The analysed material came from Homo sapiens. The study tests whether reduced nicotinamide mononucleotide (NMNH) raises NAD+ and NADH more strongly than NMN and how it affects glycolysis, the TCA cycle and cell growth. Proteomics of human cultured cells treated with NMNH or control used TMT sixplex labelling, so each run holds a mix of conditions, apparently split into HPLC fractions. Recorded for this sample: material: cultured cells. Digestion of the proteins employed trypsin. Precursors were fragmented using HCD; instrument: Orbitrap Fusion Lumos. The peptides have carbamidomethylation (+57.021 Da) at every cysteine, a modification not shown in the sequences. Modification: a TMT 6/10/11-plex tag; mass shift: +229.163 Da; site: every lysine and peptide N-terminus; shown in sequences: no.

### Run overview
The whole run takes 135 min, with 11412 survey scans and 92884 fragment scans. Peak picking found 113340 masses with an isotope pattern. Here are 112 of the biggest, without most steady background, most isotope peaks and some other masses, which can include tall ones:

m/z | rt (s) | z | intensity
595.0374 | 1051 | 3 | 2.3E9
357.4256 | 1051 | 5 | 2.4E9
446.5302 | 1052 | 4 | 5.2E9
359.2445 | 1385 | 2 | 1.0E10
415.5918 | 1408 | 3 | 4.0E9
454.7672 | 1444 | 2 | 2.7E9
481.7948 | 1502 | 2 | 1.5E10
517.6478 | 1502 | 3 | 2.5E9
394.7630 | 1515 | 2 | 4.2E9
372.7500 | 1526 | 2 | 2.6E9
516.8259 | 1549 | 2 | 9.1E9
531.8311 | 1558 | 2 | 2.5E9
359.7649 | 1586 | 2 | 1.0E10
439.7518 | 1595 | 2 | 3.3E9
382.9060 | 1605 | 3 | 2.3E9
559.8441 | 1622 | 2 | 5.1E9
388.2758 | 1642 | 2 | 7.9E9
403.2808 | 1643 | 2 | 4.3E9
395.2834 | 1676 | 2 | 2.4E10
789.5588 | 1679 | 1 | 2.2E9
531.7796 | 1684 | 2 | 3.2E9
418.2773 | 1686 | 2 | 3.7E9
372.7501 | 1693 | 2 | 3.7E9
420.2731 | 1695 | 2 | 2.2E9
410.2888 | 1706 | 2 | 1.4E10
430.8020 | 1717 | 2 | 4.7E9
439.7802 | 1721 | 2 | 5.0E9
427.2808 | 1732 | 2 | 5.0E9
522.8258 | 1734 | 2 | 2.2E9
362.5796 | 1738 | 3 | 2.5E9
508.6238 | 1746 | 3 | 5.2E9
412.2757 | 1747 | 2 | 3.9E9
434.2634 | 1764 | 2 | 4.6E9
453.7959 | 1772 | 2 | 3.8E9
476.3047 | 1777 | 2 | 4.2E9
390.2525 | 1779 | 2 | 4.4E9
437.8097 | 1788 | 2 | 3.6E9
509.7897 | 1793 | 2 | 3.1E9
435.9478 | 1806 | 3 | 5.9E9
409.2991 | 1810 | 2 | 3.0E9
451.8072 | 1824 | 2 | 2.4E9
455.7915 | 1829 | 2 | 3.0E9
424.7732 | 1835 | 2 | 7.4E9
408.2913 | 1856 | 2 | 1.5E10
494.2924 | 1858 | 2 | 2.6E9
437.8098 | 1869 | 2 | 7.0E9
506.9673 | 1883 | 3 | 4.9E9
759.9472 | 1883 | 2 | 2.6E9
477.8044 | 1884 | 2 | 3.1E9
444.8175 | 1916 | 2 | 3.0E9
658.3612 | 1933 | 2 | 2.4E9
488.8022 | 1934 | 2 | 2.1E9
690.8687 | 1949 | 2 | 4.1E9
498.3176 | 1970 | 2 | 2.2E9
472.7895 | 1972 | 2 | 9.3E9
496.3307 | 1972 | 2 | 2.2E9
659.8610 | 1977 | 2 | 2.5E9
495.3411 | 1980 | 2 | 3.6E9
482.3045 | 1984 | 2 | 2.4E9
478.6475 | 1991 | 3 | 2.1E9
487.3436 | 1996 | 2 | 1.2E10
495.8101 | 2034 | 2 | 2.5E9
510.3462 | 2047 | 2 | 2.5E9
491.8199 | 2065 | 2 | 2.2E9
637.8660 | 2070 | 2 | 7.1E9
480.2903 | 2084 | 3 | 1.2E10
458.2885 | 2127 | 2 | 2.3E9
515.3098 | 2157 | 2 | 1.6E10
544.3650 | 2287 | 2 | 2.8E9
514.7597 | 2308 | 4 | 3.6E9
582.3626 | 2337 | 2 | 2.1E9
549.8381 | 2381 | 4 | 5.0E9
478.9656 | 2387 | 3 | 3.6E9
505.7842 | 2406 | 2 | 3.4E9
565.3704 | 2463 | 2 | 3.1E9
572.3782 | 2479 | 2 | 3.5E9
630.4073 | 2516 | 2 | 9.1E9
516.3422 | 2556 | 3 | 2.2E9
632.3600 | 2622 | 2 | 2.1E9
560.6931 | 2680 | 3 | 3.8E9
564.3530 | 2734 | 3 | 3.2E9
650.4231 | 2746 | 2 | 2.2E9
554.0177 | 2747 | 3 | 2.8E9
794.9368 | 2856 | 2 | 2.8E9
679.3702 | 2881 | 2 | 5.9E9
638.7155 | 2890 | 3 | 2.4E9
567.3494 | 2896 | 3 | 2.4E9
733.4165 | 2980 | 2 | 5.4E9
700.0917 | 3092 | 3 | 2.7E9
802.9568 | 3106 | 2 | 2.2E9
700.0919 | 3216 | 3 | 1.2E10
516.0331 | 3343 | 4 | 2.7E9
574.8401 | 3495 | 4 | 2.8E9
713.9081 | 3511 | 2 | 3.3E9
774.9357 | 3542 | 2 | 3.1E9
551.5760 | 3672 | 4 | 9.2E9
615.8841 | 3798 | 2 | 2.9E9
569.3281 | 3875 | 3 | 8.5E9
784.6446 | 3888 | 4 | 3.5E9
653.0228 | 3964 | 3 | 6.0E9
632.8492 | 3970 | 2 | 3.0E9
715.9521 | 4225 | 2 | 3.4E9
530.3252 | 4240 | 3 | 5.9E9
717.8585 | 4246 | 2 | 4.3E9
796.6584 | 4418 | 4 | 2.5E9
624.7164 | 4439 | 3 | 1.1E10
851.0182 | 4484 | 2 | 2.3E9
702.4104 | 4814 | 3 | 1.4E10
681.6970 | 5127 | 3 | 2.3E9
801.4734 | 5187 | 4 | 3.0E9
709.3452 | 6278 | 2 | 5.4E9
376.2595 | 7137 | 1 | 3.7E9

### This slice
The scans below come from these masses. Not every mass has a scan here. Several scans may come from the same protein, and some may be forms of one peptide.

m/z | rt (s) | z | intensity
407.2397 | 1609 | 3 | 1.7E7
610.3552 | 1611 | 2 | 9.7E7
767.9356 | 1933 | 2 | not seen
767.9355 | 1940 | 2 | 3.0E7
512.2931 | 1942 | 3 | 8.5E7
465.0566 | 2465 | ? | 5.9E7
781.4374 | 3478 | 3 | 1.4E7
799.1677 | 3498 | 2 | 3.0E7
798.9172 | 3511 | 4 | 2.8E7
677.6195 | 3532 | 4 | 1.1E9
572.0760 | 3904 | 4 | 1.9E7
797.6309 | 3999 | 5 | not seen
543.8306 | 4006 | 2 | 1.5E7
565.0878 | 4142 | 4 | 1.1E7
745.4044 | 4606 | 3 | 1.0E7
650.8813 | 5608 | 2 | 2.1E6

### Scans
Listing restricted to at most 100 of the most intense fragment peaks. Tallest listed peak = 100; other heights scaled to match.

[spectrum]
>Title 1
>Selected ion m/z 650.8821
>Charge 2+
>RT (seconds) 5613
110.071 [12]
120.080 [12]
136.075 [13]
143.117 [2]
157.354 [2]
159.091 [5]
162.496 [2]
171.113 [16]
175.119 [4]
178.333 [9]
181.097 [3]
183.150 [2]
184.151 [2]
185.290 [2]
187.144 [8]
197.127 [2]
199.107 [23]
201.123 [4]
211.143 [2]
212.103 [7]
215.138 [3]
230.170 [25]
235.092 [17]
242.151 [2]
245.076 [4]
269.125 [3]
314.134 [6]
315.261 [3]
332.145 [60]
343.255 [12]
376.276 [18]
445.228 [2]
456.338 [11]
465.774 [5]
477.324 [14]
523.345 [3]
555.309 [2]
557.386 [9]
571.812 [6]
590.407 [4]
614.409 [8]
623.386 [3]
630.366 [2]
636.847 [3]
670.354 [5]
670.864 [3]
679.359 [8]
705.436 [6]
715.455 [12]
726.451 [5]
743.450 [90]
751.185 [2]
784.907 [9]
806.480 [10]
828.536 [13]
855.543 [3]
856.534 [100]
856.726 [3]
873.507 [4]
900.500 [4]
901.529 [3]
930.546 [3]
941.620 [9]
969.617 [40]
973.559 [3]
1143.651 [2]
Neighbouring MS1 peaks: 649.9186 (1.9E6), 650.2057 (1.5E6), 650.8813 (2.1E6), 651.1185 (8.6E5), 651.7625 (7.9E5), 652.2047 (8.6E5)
Interpreted peaks:
mz,ion
235.092,y2 +TD
332.145,y3 +P
445.228,y4 +L
343.255,b1 +L
456.338,b2 +L
557.386,b3 +T
614.409,b4 +G
743.450,b5 +E
856.534,b6 +L
969.617,b7 +L
314.134,y3-H2O
315.261,a1
715.455,a5
828.536,a6
941.620,a7
171.113,internal PT-CO
181.097,internal PT-H2O
183.150,internal LP-CO
187.144,internal LT-CO
197.127,internal LT-H2O
199.107,internal PT
211.143,internal LP
215.138,internal LT
230.170,whole tag
Likeliest peptide: LLTGELLPTD 0.99
Source protein: ATP-binding cassette sub-family F member 2 (ABCF2, Q9UG63)

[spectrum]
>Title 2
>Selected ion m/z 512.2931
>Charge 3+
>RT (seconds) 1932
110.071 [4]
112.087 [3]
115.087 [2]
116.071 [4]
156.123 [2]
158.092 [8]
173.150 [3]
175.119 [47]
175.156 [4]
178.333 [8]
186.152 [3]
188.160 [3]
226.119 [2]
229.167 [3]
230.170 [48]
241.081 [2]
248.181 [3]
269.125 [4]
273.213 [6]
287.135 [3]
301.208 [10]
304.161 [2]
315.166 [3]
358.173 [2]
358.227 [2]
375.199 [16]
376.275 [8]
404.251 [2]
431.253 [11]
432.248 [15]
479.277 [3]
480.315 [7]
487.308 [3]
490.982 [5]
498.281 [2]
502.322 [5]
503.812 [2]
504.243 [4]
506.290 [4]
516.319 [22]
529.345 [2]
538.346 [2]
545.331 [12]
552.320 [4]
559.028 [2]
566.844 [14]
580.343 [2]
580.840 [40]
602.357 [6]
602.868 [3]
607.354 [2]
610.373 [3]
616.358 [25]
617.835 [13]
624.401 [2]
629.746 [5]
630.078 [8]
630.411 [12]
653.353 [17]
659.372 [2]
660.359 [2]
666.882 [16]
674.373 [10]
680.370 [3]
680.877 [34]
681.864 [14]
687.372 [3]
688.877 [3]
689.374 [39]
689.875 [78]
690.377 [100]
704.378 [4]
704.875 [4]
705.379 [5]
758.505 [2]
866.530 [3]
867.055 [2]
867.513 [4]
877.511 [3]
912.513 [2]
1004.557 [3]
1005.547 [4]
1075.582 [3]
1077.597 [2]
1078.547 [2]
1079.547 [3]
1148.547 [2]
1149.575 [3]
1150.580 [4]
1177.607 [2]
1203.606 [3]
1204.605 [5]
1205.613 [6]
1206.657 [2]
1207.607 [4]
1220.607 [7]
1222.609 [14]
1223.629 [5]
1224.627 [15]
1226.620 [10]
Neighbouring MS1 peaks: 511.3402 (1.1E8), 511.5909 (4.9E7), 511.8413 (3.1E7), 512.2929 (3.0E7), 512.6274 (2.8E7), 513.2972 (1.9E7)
Interpreted peaks:
mz,ion
175.119,y1 +R
304.161,y2 +E
375.199,y3 +A
504.243,y4 +E
431.253,y5++ +K
552.320,y7++ +LE
617.835,y8++ +M
301.208,b1 +A
432.248,b2 +M
545.331,b3 +L
674.373,b4 +E
516.319,b5++ +K
580.840,b6++ +E
616.358,b7++ +A
680.877,b8++ +E
158.092,y1-NH3
287.135,y2-NH3
358.173,y3-NH3
607.354,b7-H2O++
273.213,a1
404.251,a2
506.290,parent-H2O+++
112.087,imm(R-NH3)
230.170,whole tag
Likeliest peptide: AMLEKEAER 0.99
Source protein: ATP-binding cassette sub-family F member 2 (ABCF2, Q9UG63)

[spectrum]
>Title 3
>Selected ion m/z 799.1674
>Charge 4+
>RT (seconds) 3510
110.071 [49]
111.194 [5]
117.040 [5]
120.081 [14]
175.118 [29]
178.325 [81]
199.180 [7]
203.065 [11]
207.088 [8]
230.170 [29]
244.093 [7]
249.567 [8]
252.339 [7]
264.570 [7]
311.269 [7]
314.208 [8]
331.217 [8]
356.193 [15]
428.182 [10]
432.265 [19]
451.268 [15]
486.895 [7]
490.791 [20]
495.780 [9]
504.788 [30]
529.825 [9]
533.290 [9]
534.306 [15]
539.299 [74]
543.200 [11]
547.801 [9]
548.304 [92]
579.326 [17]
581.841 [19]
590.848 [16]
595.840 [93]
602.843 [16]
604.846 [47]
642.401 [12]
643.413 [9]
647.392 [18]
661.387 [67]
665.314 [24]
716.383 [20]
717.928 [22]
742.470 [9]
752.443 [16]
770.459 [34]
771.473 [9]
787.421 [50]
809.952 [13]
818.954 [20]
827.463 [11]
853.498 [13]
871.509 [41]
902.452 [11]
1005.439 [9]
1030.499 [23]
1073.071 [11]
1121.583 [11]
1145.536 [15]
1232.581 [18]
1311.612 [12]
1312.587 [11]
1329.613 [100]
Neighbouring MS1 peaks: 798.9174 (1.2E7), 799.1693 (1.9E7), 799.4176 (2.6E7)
Interpreted peaks:
mz,ion
175.118,y1 +R
451.268,y3 +YL
579.326,y4 +Q
716.383,y5 +H
787.421,y6 +A
902.452,y7 +D
1030.499,y8 +Q
1145.536,y9 +D
1232.581,y10 +S
1329.613,y11 +P
665.314,y11++
331.217,b1 +T
432.265,b2 +T
642.401,b4 +PL
770.459,b5 +Q
871.509,b6 +T
504.788,b7++ +H
548.304,b8++ +S
604.846,b9++ +I
661.387,b10++ +I
717.928,b11++ +I
818.954,b13++ +SD
1311.612,y11-H2O
1312.587,y11-NH3
752.443,b5-H2O
853.498,b6-H2O
495.780,b7-H2O++
539.299,b8-H2O++
595.840,b9-H2O++
809.952,b13-H2O++
1073.071,b18-H2O++
742.470,a5
203.065,internal SD
244.093,internal DQ
314.208,internal SII
110.071,imm(H)
230.170,whole tag
Likeliest peptide: TTPLQTHSIIISDQVPSDQDAHQYLR isolated at M+1 0.99
Source protein: Testis-specific Y-encoded-like protein 1 (TSPYL1, Q9H0U9)

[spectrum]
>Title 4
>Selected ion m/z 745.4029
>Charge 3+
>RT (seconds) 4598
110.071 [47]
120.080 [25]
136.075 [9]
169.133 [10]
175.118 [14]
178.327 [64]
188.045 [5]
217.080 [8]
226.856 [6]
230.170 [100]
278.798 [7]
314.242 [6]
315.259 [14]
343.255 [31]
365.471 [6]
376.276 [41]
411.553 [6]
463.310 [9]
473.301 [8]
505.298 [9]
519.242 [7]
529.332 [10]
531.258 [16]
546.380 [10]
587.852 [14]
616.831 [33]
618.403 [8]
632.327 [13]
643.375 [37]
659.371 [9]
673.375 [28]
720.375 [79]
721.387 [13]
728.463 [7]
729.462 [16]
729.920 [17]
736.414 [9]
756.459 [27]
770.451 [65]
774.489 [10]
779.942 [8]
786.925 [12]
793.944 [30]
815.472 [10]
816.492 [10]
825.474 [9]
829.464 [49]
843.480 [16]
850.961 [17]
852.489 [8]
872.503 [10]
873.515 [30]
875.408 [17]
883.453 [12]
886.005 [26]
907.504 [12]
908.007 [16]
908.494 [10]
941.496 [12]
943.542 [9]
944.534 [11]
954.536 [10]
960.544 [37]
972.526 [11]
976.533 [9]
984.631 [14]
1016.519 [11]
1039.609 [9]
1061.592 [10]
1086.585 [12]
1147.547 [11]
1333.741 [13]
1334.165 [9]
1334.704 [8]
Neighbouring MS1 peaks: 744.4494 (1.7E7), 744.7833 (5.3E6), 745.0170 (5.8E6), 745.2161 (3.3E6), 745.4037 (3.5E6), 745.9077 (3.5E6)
Interpreted peaks:
mz,ion
175.118,y1 +R
729.462,y6
816.492,y7 +S
873.515,y8 +G
960.544,y9 +S
1061.592,y10 +T
343.255,b1 +I
529.332,b2 +W
643.375,b3 +N
756.459,b4 +L
972.526,b6 +SE
1086.585,b7 +N
825.474,b5-H2O
315.259,a1
728.463,a4
944.534,a6
230.170,whole tag
Likeliest peptide: IWNLSENSTSGSTQLVLR 0.99
Source protein: F-box-like/WD repeat-containing protein TBL1XR1 (TBL1XR1, Q9BZK7)

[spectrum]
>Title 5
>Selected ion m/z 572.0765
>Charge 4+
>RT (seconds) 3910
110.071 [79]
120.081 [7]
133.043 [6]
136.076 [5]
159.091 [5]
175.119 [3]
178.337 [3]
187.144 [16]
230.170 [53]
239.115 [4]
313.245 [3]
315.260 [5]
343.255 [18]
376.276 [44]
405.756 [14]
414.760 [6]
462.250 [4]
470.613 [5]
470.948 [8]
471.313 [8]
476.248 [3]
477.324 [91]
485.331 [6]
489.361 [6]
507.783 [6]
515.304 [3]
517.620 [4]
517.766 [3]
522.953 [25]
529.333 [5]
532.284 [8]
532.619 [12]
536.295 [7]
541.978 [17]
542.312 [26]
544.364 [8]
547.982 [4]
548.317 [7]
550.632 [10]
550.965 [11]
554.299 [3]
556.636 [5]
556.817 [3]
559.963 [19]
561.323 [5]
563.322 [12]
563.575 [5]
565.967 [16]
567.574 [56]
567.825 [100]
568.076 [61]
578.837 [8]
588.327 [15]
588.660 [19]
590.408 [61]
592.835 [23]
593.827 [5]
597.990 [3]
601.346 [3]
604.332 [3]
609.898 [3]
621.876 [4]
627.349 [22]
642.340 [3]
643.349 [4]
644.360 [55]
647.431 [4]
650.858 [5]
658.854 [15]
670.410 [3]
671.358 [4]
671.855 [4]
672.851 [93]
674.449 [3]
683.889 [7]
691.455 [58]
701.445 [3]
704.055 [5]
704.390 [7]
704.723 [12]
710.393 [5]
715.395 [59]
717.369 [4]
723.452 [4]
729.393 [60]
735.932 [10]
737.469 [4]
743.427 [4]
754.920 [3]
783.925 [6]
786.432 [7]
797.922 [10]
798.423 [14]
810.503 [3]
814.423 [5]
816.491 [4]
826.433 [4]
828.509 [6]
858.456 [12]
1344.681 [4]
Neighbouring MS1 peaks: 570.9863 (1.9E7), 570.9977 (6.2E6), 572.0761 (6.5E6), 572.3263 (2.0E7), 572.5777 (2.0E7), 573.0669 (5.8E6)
Interpreted peaks:
mz,ion
376.276,y1 +K
477.324,y2 +T
590.408,y3 +L
691.455,y4 +T
828.509,y5 +H
414.760,y5++
547.982,y12+++
343.255,b1 +L
529.333,b2 +W
644.360,b3 +D
743.427,b4 +V
858.456,b5 +D
507.783,b6++ +R
536.295,b7++ +G
592.835,b8++ +I
672.851,b9++ +C
729.393,b10++ +I
797.922,b11++ +H
532.284,b11+++
565.967,b12+++ +T
810.503,y5-H2O
405.756,y5-H2O++
542.312,y7-H2O++
315.260,a1
567.574,parent-H2O++++
567.825,parent-NH3++++
239.115,internal HT
110.071,imm(H)
133.043,imm(C(cam))
159.091,imm(W)
230.170,whole tag
532.619,b11+++ iso1
548.317,y12+++ iso1
568.076,parent-NH3++++ iso1
798.423,b11++ iso1
Likeliest peptide: LWDVDRGICIHTLTK 0.99
Source protein: F-box-like/WD repeat-containing protein TBL1XR1 (TBL1XR1, Q9BZK7)

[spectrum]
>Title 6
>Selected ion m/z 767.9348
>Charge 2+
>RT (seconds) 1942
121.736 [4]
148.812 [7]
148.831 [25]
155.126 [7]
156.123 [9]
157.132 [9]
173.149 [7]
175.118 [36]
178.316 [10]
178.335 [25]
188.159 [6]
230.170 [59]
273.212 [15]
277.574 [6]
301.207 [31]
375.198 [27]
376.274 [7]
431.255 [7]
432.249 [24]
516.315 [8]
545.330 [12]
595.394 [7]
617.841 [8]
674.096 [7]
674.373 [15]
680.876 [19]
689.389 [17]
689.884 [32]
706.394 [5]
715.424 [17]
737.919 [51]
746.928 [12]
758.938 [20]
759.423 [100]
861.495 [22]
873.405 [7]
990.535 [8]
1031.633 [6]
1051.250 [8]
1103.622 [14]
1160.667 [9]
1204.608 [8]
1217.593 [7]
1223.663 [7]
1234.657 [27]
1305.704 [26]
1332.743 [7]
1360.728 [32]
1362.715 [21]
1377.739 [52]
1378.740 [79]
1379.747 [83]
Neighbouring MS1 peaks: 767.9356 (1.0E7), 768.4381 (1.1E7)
Same neutral mass as scan 2, in a different charge state and at about the same time. The peaks in common include scan 2's b3, b4, b5++, b8++, y1, y3, y5++ and y8++.
Interpreted peaks:
mz,ion
175.118,y1 +R
375.198,y3 +AE
861.495,y5 +KE
431.255,y5++
990.535,y6 +E
1103.622,y7 +L
1234.657,y8 +M
617.841,y8++
301.207,b1 +A
432.249,b2 +M
545.330,b3 +L
674.373,b4 +E
1031.633,b5 +K
516.315,b5++
1160.667,b6 +E
1360.728,b8 +AE
680.876,b8++
273.212,a1
758.938,parent-H2O++
759.423,parent-NH3++
230.170,whole tag
Likeliest peptide: AMLEKEAER 0.99
Source protein: ATP-binding cassette sub-family F member 2 (ABCF2, Q9UG63)

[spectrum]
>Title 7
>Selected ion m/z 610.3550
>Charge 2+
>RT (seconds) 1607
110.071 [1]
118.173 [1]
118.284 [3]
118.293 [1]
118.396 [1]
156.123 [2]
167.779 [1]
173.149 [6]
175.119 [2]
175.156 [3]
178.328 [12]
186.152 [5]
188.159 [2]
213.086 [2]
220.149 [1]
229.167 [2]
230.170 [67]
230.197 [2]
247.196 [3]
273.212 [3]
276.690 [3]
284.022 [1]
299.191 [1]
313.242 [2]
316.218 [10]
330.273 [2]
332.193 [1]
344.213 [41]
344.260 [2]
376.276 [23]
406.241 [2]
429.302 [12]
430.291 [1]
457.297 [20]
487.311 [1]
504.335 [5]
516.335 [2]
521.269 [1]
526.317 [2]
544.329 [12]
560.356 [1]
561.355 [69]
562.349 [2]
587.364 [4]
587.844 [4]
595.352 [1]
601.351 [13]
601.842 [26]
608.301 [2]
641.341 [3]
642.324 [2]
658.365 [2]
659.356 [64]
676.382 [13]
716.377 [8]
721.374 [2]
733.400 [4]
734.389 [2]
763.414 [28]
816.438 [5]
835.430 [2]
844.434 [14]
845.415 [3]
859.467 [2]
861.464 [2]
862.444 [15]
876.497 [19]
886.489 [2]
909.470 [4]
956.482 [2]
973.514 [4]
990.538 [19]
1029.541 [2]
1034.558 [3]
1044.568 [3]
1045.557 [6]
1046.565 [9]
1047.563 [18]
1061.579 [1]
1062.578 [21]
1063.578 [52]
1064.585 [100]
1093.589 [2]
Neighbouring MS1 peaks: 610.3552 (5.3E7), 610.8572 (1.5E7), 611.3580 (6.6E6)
Interpreted peaks:
mz,ion
376.276,y1 +K
504.335,y2 +Q
561.355,y3 +G
676.382,y4 +D
763.414,y5 +S
876.497,y6 +L
344.213,b1 +N
457.297,b2 +L
544.329,b3 +S
659.356,b4 +D
716.377,b5 +G
844.434,b6 +Q
487.311,y2-NH3
658.365,y4-H2O
859.467,y6-NH3
526.317,b3-H2O
641.341,b4-H2O
642.324,b4-NH3
316.218,a1
429.302,a2
516.335,a3
816.438,a6
601.351,parent-H2O++
601.842,parent-NH3++
230.170,whole tag
Likeliest peptide: NLSDGQK 0.99
Source protein: ATP-binding cassette sub-family F member 2 (ABCF2, Q9UG63)

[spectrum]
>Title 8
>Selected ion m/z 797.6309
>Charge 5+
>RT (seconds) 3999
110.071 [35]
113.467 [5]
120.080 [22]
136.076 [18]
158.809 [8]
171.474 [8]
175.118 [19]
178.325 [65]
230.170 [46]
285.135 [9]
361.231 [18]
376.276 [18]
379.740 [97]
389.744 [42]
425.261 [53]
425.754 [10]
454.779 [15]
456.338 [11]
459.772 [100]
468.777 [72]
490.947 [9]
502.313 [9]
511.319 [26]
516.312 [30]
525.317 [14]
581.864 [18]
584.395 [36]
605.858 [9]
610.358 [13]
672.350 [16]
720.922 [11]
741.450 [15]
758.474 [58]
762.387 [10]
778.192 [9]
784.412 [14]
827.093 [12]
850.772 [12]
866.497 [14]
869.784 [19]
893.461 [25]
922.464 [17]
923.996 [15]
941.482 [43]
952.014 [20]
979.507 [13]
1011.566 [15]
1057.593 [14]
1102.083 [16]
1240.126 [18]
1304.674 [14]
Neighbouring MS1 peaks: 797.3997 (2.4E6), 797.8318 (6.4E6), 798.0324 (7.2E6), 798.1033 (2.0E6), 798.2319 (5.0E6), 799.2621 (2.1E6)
Interpreted peaks:
mz,ion
175.118,y1 +R
758.474,y4 +PKE
379.740,y4++
866.497,y11++
923.996,y12++ +D
1102.083,y15++ +EVQ
1240.126,y17++ +EF
827.093,y17+++
850.772,y18+++ +A
869.784,y19+++ +G
893.461,y20+++ +A
922.464,y21+++ +S
941.482,y22+++ +G
456.338,b2 +LL
584.395,b3 +Q
361.231,b4++ +H
389.744,b5++ +G
425.261,b6++ +A
468.777,b7++ +S
525.317,b8++ +L
581.864,b9++ +L
741.450,y4-NH3
979.507,y13-NH3++
459.772,b7-H2O++
516.312,b8-H2O++
110.071,imm(H)
120.080,imm(F)
230.170,whole tag
Likeliest peptide: LLQHGASLLGSAGAEFEVQDEKSGEVDPKER 0.99
Source protein: TATA-binding protein-associated factor 172 (BTAF1, O14981)

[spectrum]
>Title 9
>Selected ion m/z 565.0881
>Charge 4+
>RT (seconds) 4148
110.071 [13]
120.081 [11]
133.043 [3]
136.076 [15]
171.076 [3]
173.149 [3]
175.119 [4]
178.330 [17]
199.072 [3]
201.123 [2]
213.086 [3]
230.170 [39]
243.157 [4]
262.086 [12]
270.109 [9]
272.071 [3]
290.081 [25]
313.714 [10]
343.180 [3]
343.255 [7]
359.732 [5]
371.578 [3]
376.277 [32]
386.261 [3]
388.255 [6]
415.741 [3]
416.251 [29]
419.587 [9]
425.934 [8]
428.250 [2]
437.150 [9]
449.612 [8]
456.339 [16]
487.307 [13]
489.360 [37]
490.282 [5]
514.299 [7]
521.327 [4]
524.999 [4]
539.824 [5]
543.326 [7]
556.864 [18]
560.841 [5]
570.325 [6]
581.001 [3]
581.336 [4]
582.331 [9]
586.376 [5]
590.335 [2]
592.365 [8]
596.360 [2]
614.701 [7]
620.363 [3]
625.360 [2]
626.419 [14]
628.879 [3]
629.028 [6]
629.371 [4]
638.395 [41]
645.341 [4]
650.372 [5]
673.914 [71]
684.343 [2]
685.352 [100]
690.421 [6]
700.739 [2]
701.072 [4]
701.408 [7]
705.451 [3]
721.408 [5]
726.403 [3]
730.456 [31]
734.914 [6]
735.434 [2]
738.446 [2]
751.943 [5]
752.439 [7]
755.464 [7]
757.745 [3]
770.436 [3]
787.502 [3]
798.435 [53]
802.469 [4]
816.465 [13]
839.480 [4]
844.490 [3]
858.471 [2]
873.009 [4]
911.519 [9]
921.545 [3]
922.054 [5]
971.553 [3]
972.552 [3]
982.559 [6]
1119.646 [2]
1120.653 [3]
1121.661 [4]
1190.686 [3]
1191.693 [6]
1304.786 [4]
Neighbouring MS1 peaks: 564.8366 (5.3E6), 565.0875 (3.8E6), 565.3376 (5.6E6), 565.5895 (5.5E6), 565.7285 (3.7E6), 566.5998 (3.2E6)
Interpreted peaks:
mz,ion
376.277,y1 +K
489.360,y2 +L
626.419,y3 +H
313.714,y3++
755.464,y4 +E
556.864,y5++ +K
371.578,y5+++
638.395,y6++ +Y
425.934,y6+++
673.914,y7++ +A
449.612,y7+++
730.456,y8++ +L
487.307,y8+++
524.999,y9+++ +I
921.545,y12++ +PGD
614.701,y12+++
416.251,b1 +W
570.325,b3 +PG
685.352,b4 +D
798.435,b5 +I
911.519,b6 +L
982.559,b7 +A
751.943,b9++ +YK
816.465,b10++ +E
590.335,b11+++ +H
388.255,a1
770.436,a5
270.109,internal PGD
521.327,internal YK
592.365,internal AYK
650.372,internal YKE
705.451,internal LAYK
721.408,internal AYKE
110.071,imm(H)
136.076,imm(Y)
230.170,whole tag
752.439,b9++ iso1
922.054,y12++ iso1
Likeliest peptide: WPGDILAYKEHLK 0.99
Source protein: ATP-binding cassette sub-family F member 2 (ABCF2, Q9UG63)

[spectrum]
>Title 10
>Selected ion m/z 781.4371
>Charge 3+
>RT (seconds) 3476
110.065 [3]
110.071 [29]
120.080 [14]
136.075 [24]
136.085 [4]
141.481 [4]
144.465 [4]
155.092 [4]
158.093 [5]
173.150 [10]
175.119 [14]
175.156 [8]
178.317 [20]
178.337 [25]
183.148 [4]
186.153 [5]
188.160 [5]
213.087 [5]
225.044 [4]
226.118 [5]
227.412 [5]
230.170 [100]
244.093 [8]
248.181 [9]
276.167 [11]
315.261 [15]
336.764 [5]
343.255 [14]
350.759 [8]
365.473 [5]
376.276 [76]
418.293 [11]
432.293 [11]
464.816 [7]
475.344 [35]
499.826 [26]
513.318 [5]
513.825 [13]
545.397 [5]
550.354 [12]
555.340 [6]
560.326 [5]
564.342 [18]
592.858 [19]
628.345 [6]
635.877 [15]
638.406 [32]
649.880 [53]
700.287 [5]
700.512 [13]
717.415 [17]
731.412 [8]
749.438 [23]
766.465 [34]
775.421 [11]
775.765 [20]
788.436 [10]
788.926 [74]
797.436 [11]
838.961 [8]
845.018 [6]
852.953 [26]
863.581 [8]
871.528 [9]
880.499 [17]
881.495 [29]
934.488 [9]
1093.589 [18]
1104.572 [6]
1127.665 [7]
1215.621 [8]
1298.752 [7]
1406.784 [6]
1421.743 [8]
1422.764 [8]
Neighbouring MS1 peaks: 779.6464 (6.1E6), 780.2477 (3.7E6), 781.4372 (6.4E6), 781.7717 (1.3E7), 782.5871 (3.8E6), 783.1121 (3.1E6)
Interpreted peaks:
mz,ion
376.276,y1 +K
475.344,y2 +V
638.406,y3 +Y
766.465,y4 +Q
881.495,y5 +D
1215.621,y8 +GNY
343.255,b1 +L
700.512,b2 +K
350.759,b2++
863.581,b3 +Y
432.293,b3++
513.825,b4++ +Y
564.342,b5++ +T
592.858,b6++ +G
1298.752,b7 +N
649.880,b7++
731.412,b8++ +Y
788.926,b9++ +D
852.953,b10++ +Q
934.488,b11++ +Y
749.438,y4-NH3
555.340,b5-H2O++
315.261,a1
775.765,parent-NH3+++
244.093,internal DQ
136.075,imm(Y)
230.170,whole tag
Likeliest peptide: LKYYTGNYDQYVK 0.99
Source protein: ATP-binding cassette sub-family F member 2 (ABCF2, Q9UG63)

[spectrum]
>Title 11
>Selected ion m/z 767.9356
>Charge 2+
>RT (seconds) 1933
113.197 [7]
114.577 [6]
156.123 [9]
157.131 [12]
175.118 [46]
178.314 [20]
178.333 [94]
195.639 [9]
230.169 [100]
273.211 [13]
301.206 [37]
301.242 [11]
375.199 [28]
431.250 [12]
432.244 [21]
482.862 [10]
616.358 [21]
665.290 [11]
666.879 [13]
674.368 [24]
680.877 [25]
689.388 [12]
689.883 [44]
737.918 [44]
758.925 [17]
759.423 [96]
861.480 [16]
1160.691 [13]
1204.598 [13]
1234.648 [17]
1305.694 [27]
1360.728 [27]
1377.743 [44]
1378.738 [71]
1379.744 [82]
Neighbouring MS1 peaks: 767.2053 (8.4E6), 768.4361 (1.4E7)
Same neutral mass as scan 2, at another charge and at about the same time. Shared peaks include that scan's b1, b2, b4, b7++, b8++, y1, y3 and y5++.
Interpreted peaks:
mz,ion
175.118,y1 +R
375.199,y3 +AE
861.480,y5 +KE
431.250,y5++
1234.648,y8 +MLE
301.206,b1 +A
432.244,b2 +M
674.368,b4 +LE
1160.691,b6 +KE
616.358,b7++ +A
1360.728,b8 +E
680.877,b8++
273.211,a1
758.925,parent-H2O++
759.423,parent-NH3++
230.169,whole tag
Likeliest peptide: AMLEKEAER 0.98
Source protein: ATP-binding cassette sub-family F member 2 (ABCF2, Q9UG63)

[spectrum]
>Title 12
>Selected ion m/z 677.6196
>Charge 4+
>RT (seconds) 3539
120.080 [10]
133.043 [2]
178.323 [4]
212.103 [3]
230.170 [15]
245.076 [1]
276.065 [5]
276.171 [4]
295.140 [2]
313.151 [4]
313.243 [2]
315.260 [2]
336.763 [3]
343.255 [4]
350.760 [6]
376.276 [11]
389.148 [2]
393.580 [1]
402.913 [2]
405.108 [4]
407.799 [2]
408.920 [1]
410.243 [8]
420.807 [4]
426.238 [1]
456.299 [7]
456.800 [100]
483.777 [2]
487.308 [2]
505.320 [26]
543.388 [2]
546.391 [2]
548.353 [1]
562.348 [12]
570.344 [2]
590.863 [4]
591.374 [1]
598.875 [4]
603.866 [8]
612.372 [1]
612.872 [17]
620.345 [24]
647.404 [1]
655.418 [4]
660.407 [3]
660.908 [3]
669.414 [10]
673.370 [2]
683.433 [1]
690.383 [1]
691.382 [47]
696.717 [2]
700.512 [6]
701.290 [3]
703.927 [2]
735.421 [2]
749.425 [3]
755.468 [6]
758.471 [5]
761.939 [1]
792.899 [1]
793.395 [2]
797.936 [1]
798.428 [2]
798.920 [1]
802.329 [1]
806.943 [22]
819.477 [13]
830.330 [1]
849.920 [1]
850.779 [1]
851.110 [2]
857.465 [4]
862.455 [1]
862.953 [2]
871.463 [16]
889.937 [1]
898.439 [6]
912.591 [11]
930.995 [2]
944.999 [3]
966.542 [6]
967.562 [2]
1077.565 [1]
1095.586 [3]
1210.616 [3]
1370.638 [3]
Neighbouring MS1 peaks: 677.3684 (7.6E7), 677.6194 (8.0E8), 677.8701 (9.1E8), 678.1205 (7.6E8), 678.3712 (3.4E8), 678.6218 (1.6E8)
Interpreted peaks: nothing assigned
Likeliest peptide: none found

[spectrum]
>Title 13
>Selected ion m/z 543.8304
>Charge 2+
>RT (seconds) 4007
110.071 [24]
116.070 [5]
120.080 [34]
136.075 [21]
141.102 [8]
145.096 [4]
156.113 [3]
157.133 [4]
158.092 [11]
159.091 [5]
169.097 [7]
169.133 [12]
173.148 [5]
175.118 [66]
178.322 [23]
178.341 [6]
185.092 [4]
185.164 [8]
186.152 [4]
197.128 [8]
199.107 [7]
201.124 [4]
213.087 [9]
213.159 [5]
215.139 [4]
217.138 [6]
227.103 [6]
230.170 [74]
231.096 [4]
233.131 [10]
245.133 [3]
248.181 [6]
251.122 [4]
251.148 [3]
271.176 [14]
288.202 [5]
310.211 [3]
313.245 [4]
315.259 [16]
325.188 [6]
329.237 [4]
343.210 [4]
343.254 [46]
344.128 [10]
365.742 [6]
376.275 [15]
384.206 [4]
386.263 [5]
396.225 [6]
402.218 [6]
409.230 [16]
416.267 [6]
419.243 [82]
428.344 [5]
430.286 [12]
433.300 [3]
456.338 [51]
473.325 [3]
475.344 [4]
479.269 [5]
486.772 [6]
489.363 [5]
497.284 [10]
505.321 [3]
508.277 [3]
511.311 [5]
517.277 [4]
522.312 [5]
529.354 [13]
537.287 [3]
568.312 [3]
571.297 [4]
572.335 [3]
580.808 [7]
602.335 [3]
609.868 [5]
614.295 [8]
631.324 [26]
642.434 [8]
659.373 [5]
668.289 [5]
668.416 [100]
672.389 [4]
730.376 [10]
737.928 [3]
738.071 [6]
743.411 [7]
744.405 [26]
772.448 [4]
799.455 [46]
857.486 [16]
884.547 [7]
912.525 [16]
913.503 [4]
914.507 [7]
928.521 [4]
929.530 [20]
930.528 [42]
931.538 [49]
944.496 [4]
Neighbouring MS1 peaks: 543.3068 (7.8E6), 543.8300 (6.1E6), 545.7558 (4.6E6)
Interpreted peaks:
mz,ion
175.118,y1 +R
288.202,y2 +L
419.243,y3 +M
631.324,y5 +PD
744.405,y6 +L
343.254,b1 +I
456.338,b2 +L
668.416,b4 +PD
799.455,b5 +M
158.092,y1-NH3
271.176,y2-NH3
402.218,y3-NH3
614.295,y5-NH3
315.259,a1
428.344,a2
185.092,internal PD-CO
213.087,internal PD
217.138,internal ML-CO
245.133,internal ML
344.128,internal PDM
230.170,whole tag
Likeliest peptide: ILPDMLR 0.85 / LLPDMLR 0.15
Source protein: TATA-binding protein-associated factor 172 (BTAF1, O14981) (or a close relative)

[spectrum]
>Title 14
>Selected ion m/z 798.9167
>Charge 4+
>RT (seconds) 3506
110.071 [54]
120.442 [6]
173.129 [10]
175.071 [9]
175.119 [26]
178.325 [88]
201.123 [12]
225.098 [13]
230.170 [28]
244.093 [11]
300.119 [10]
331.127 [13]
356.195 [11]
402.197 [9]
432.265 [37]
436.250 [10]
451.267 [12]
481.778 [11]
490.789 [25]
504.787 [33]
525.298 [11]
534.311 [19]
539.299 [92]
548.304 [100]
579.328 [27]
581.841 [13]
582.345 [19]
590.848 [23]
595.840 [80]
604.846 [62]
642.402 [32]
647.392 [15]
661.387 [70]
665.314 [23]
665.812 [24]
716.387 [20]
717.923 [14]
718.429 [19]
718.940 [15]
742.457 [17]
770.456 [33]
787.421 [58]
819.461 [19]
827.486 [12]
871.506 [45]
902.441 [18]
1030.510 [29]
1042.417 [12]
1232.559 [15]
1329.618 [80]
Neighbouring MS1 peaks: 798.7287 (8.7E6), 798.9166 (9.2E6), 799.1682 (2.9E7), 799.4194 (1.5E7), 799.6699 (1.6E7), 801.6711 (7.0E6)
Interpreted peaks:
mz,ion
175.119,y1 +R
451.267,y3 +YL
579.328,y4 +Q
716.387,y5 +H
787.421,y6 +A
902.441,y7 +D
1030.510,y8 +Q
1232.559,y10 +SD
1329.618,y11 +P
665.314,y11++
432.265,b2 +TT
642.402,b4 +PL
770.456,b5 +Q
871.506,b6 +T
504.787,b7++ +H
548.304,b8++ +S
604.846,b9++ +I
661.387,b10++ +I
717.923,b11++ +I
539.299,b8-H2O++
595.840,b9-H2O++
173.129,internal SI-CO
201.123,internal SI
225.098,internal HS
244.093,internal DQ
300.119,internal PSD
331.127,internal SDQ
110.071,imm(H)
230.170,whole tag
665.812,y11++ iso1
718.429,b11++ iso1
Likeliest peptide: TTPLQTHSIIISDQVPSDQDAHQYLR 0.99
Source protein: Testis-specific Y-encoded-like protein 1 (TSPYL1, Q9H0U9)

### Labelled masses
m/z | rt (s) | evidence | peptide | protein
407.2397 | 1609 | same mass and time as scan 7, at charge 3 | NLSDGQK | ABCF2
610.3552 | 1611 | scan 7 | NLSDGQK | ABCF2
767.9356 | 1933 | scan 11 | AMLEKEAER | ABCF2
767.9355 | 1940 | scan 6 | AMLEKEAER | ABCF2
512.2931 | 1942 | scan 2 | AMLEKEAER | ABCF2
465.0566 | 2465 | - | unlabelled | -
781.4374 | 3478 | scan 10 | LKYYTGNYDQYVK | ABCF2
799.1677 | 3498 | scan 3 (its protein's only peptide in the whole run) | TTPLQTHSIIISDQVPSDQDAHQYLR isolated at M+1 | TSPYL1 (rests on one peptide)
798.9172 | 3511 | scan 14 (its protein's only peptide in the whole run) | TTPLQTHSIIISDQVPSDQDAHQYLR | TSPYL1 (rests on one peptide)
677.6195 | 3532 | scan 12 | unlabelled | -
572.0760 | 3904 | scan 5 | LWDVDRGICIHTLTK | TBL1XR1
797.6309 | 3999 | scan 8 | LLQHGASLLGSAGAEFEVQDEKSGEVDPKER | BTAF1
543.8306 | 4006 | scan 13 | ILPDMLR | BTAF1 (or a close relative)
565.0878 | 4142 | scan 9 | WPGDILAYKEHLK | ABCF2
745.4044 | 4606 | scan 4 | IWNLSENSTSGSTQLVLR | TBL1XR1
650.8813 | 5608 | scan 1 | LLTGELLPTD | ABCF2

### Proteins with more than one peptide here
- Scans 1, 2, 6, 7, 9, 10 and 11: 5 peptides of ATP-binding cassette sub-family F member 2 (ABCF2, Q9UG63). These scans cover residues 170-178, 303-315, 442-451, 516-522 and 594-606 of its 623 residues.
- Scans 4 and 5: 2 peptides of F-box-like/WD repeat-containing protein TBL1XR1 (TBL1XR1, Q9BZK7). These scans cover residues 195-212 and 426-440 of its 514 residues.
- Scans 8 and 13: 2 peptides of TATA-binding protein-associated factor 172 (BTAF1, O14981). These scans cover residues 111-141 and 559-565 of its 1849 residues. 1 of the peptides could also come from a close relative.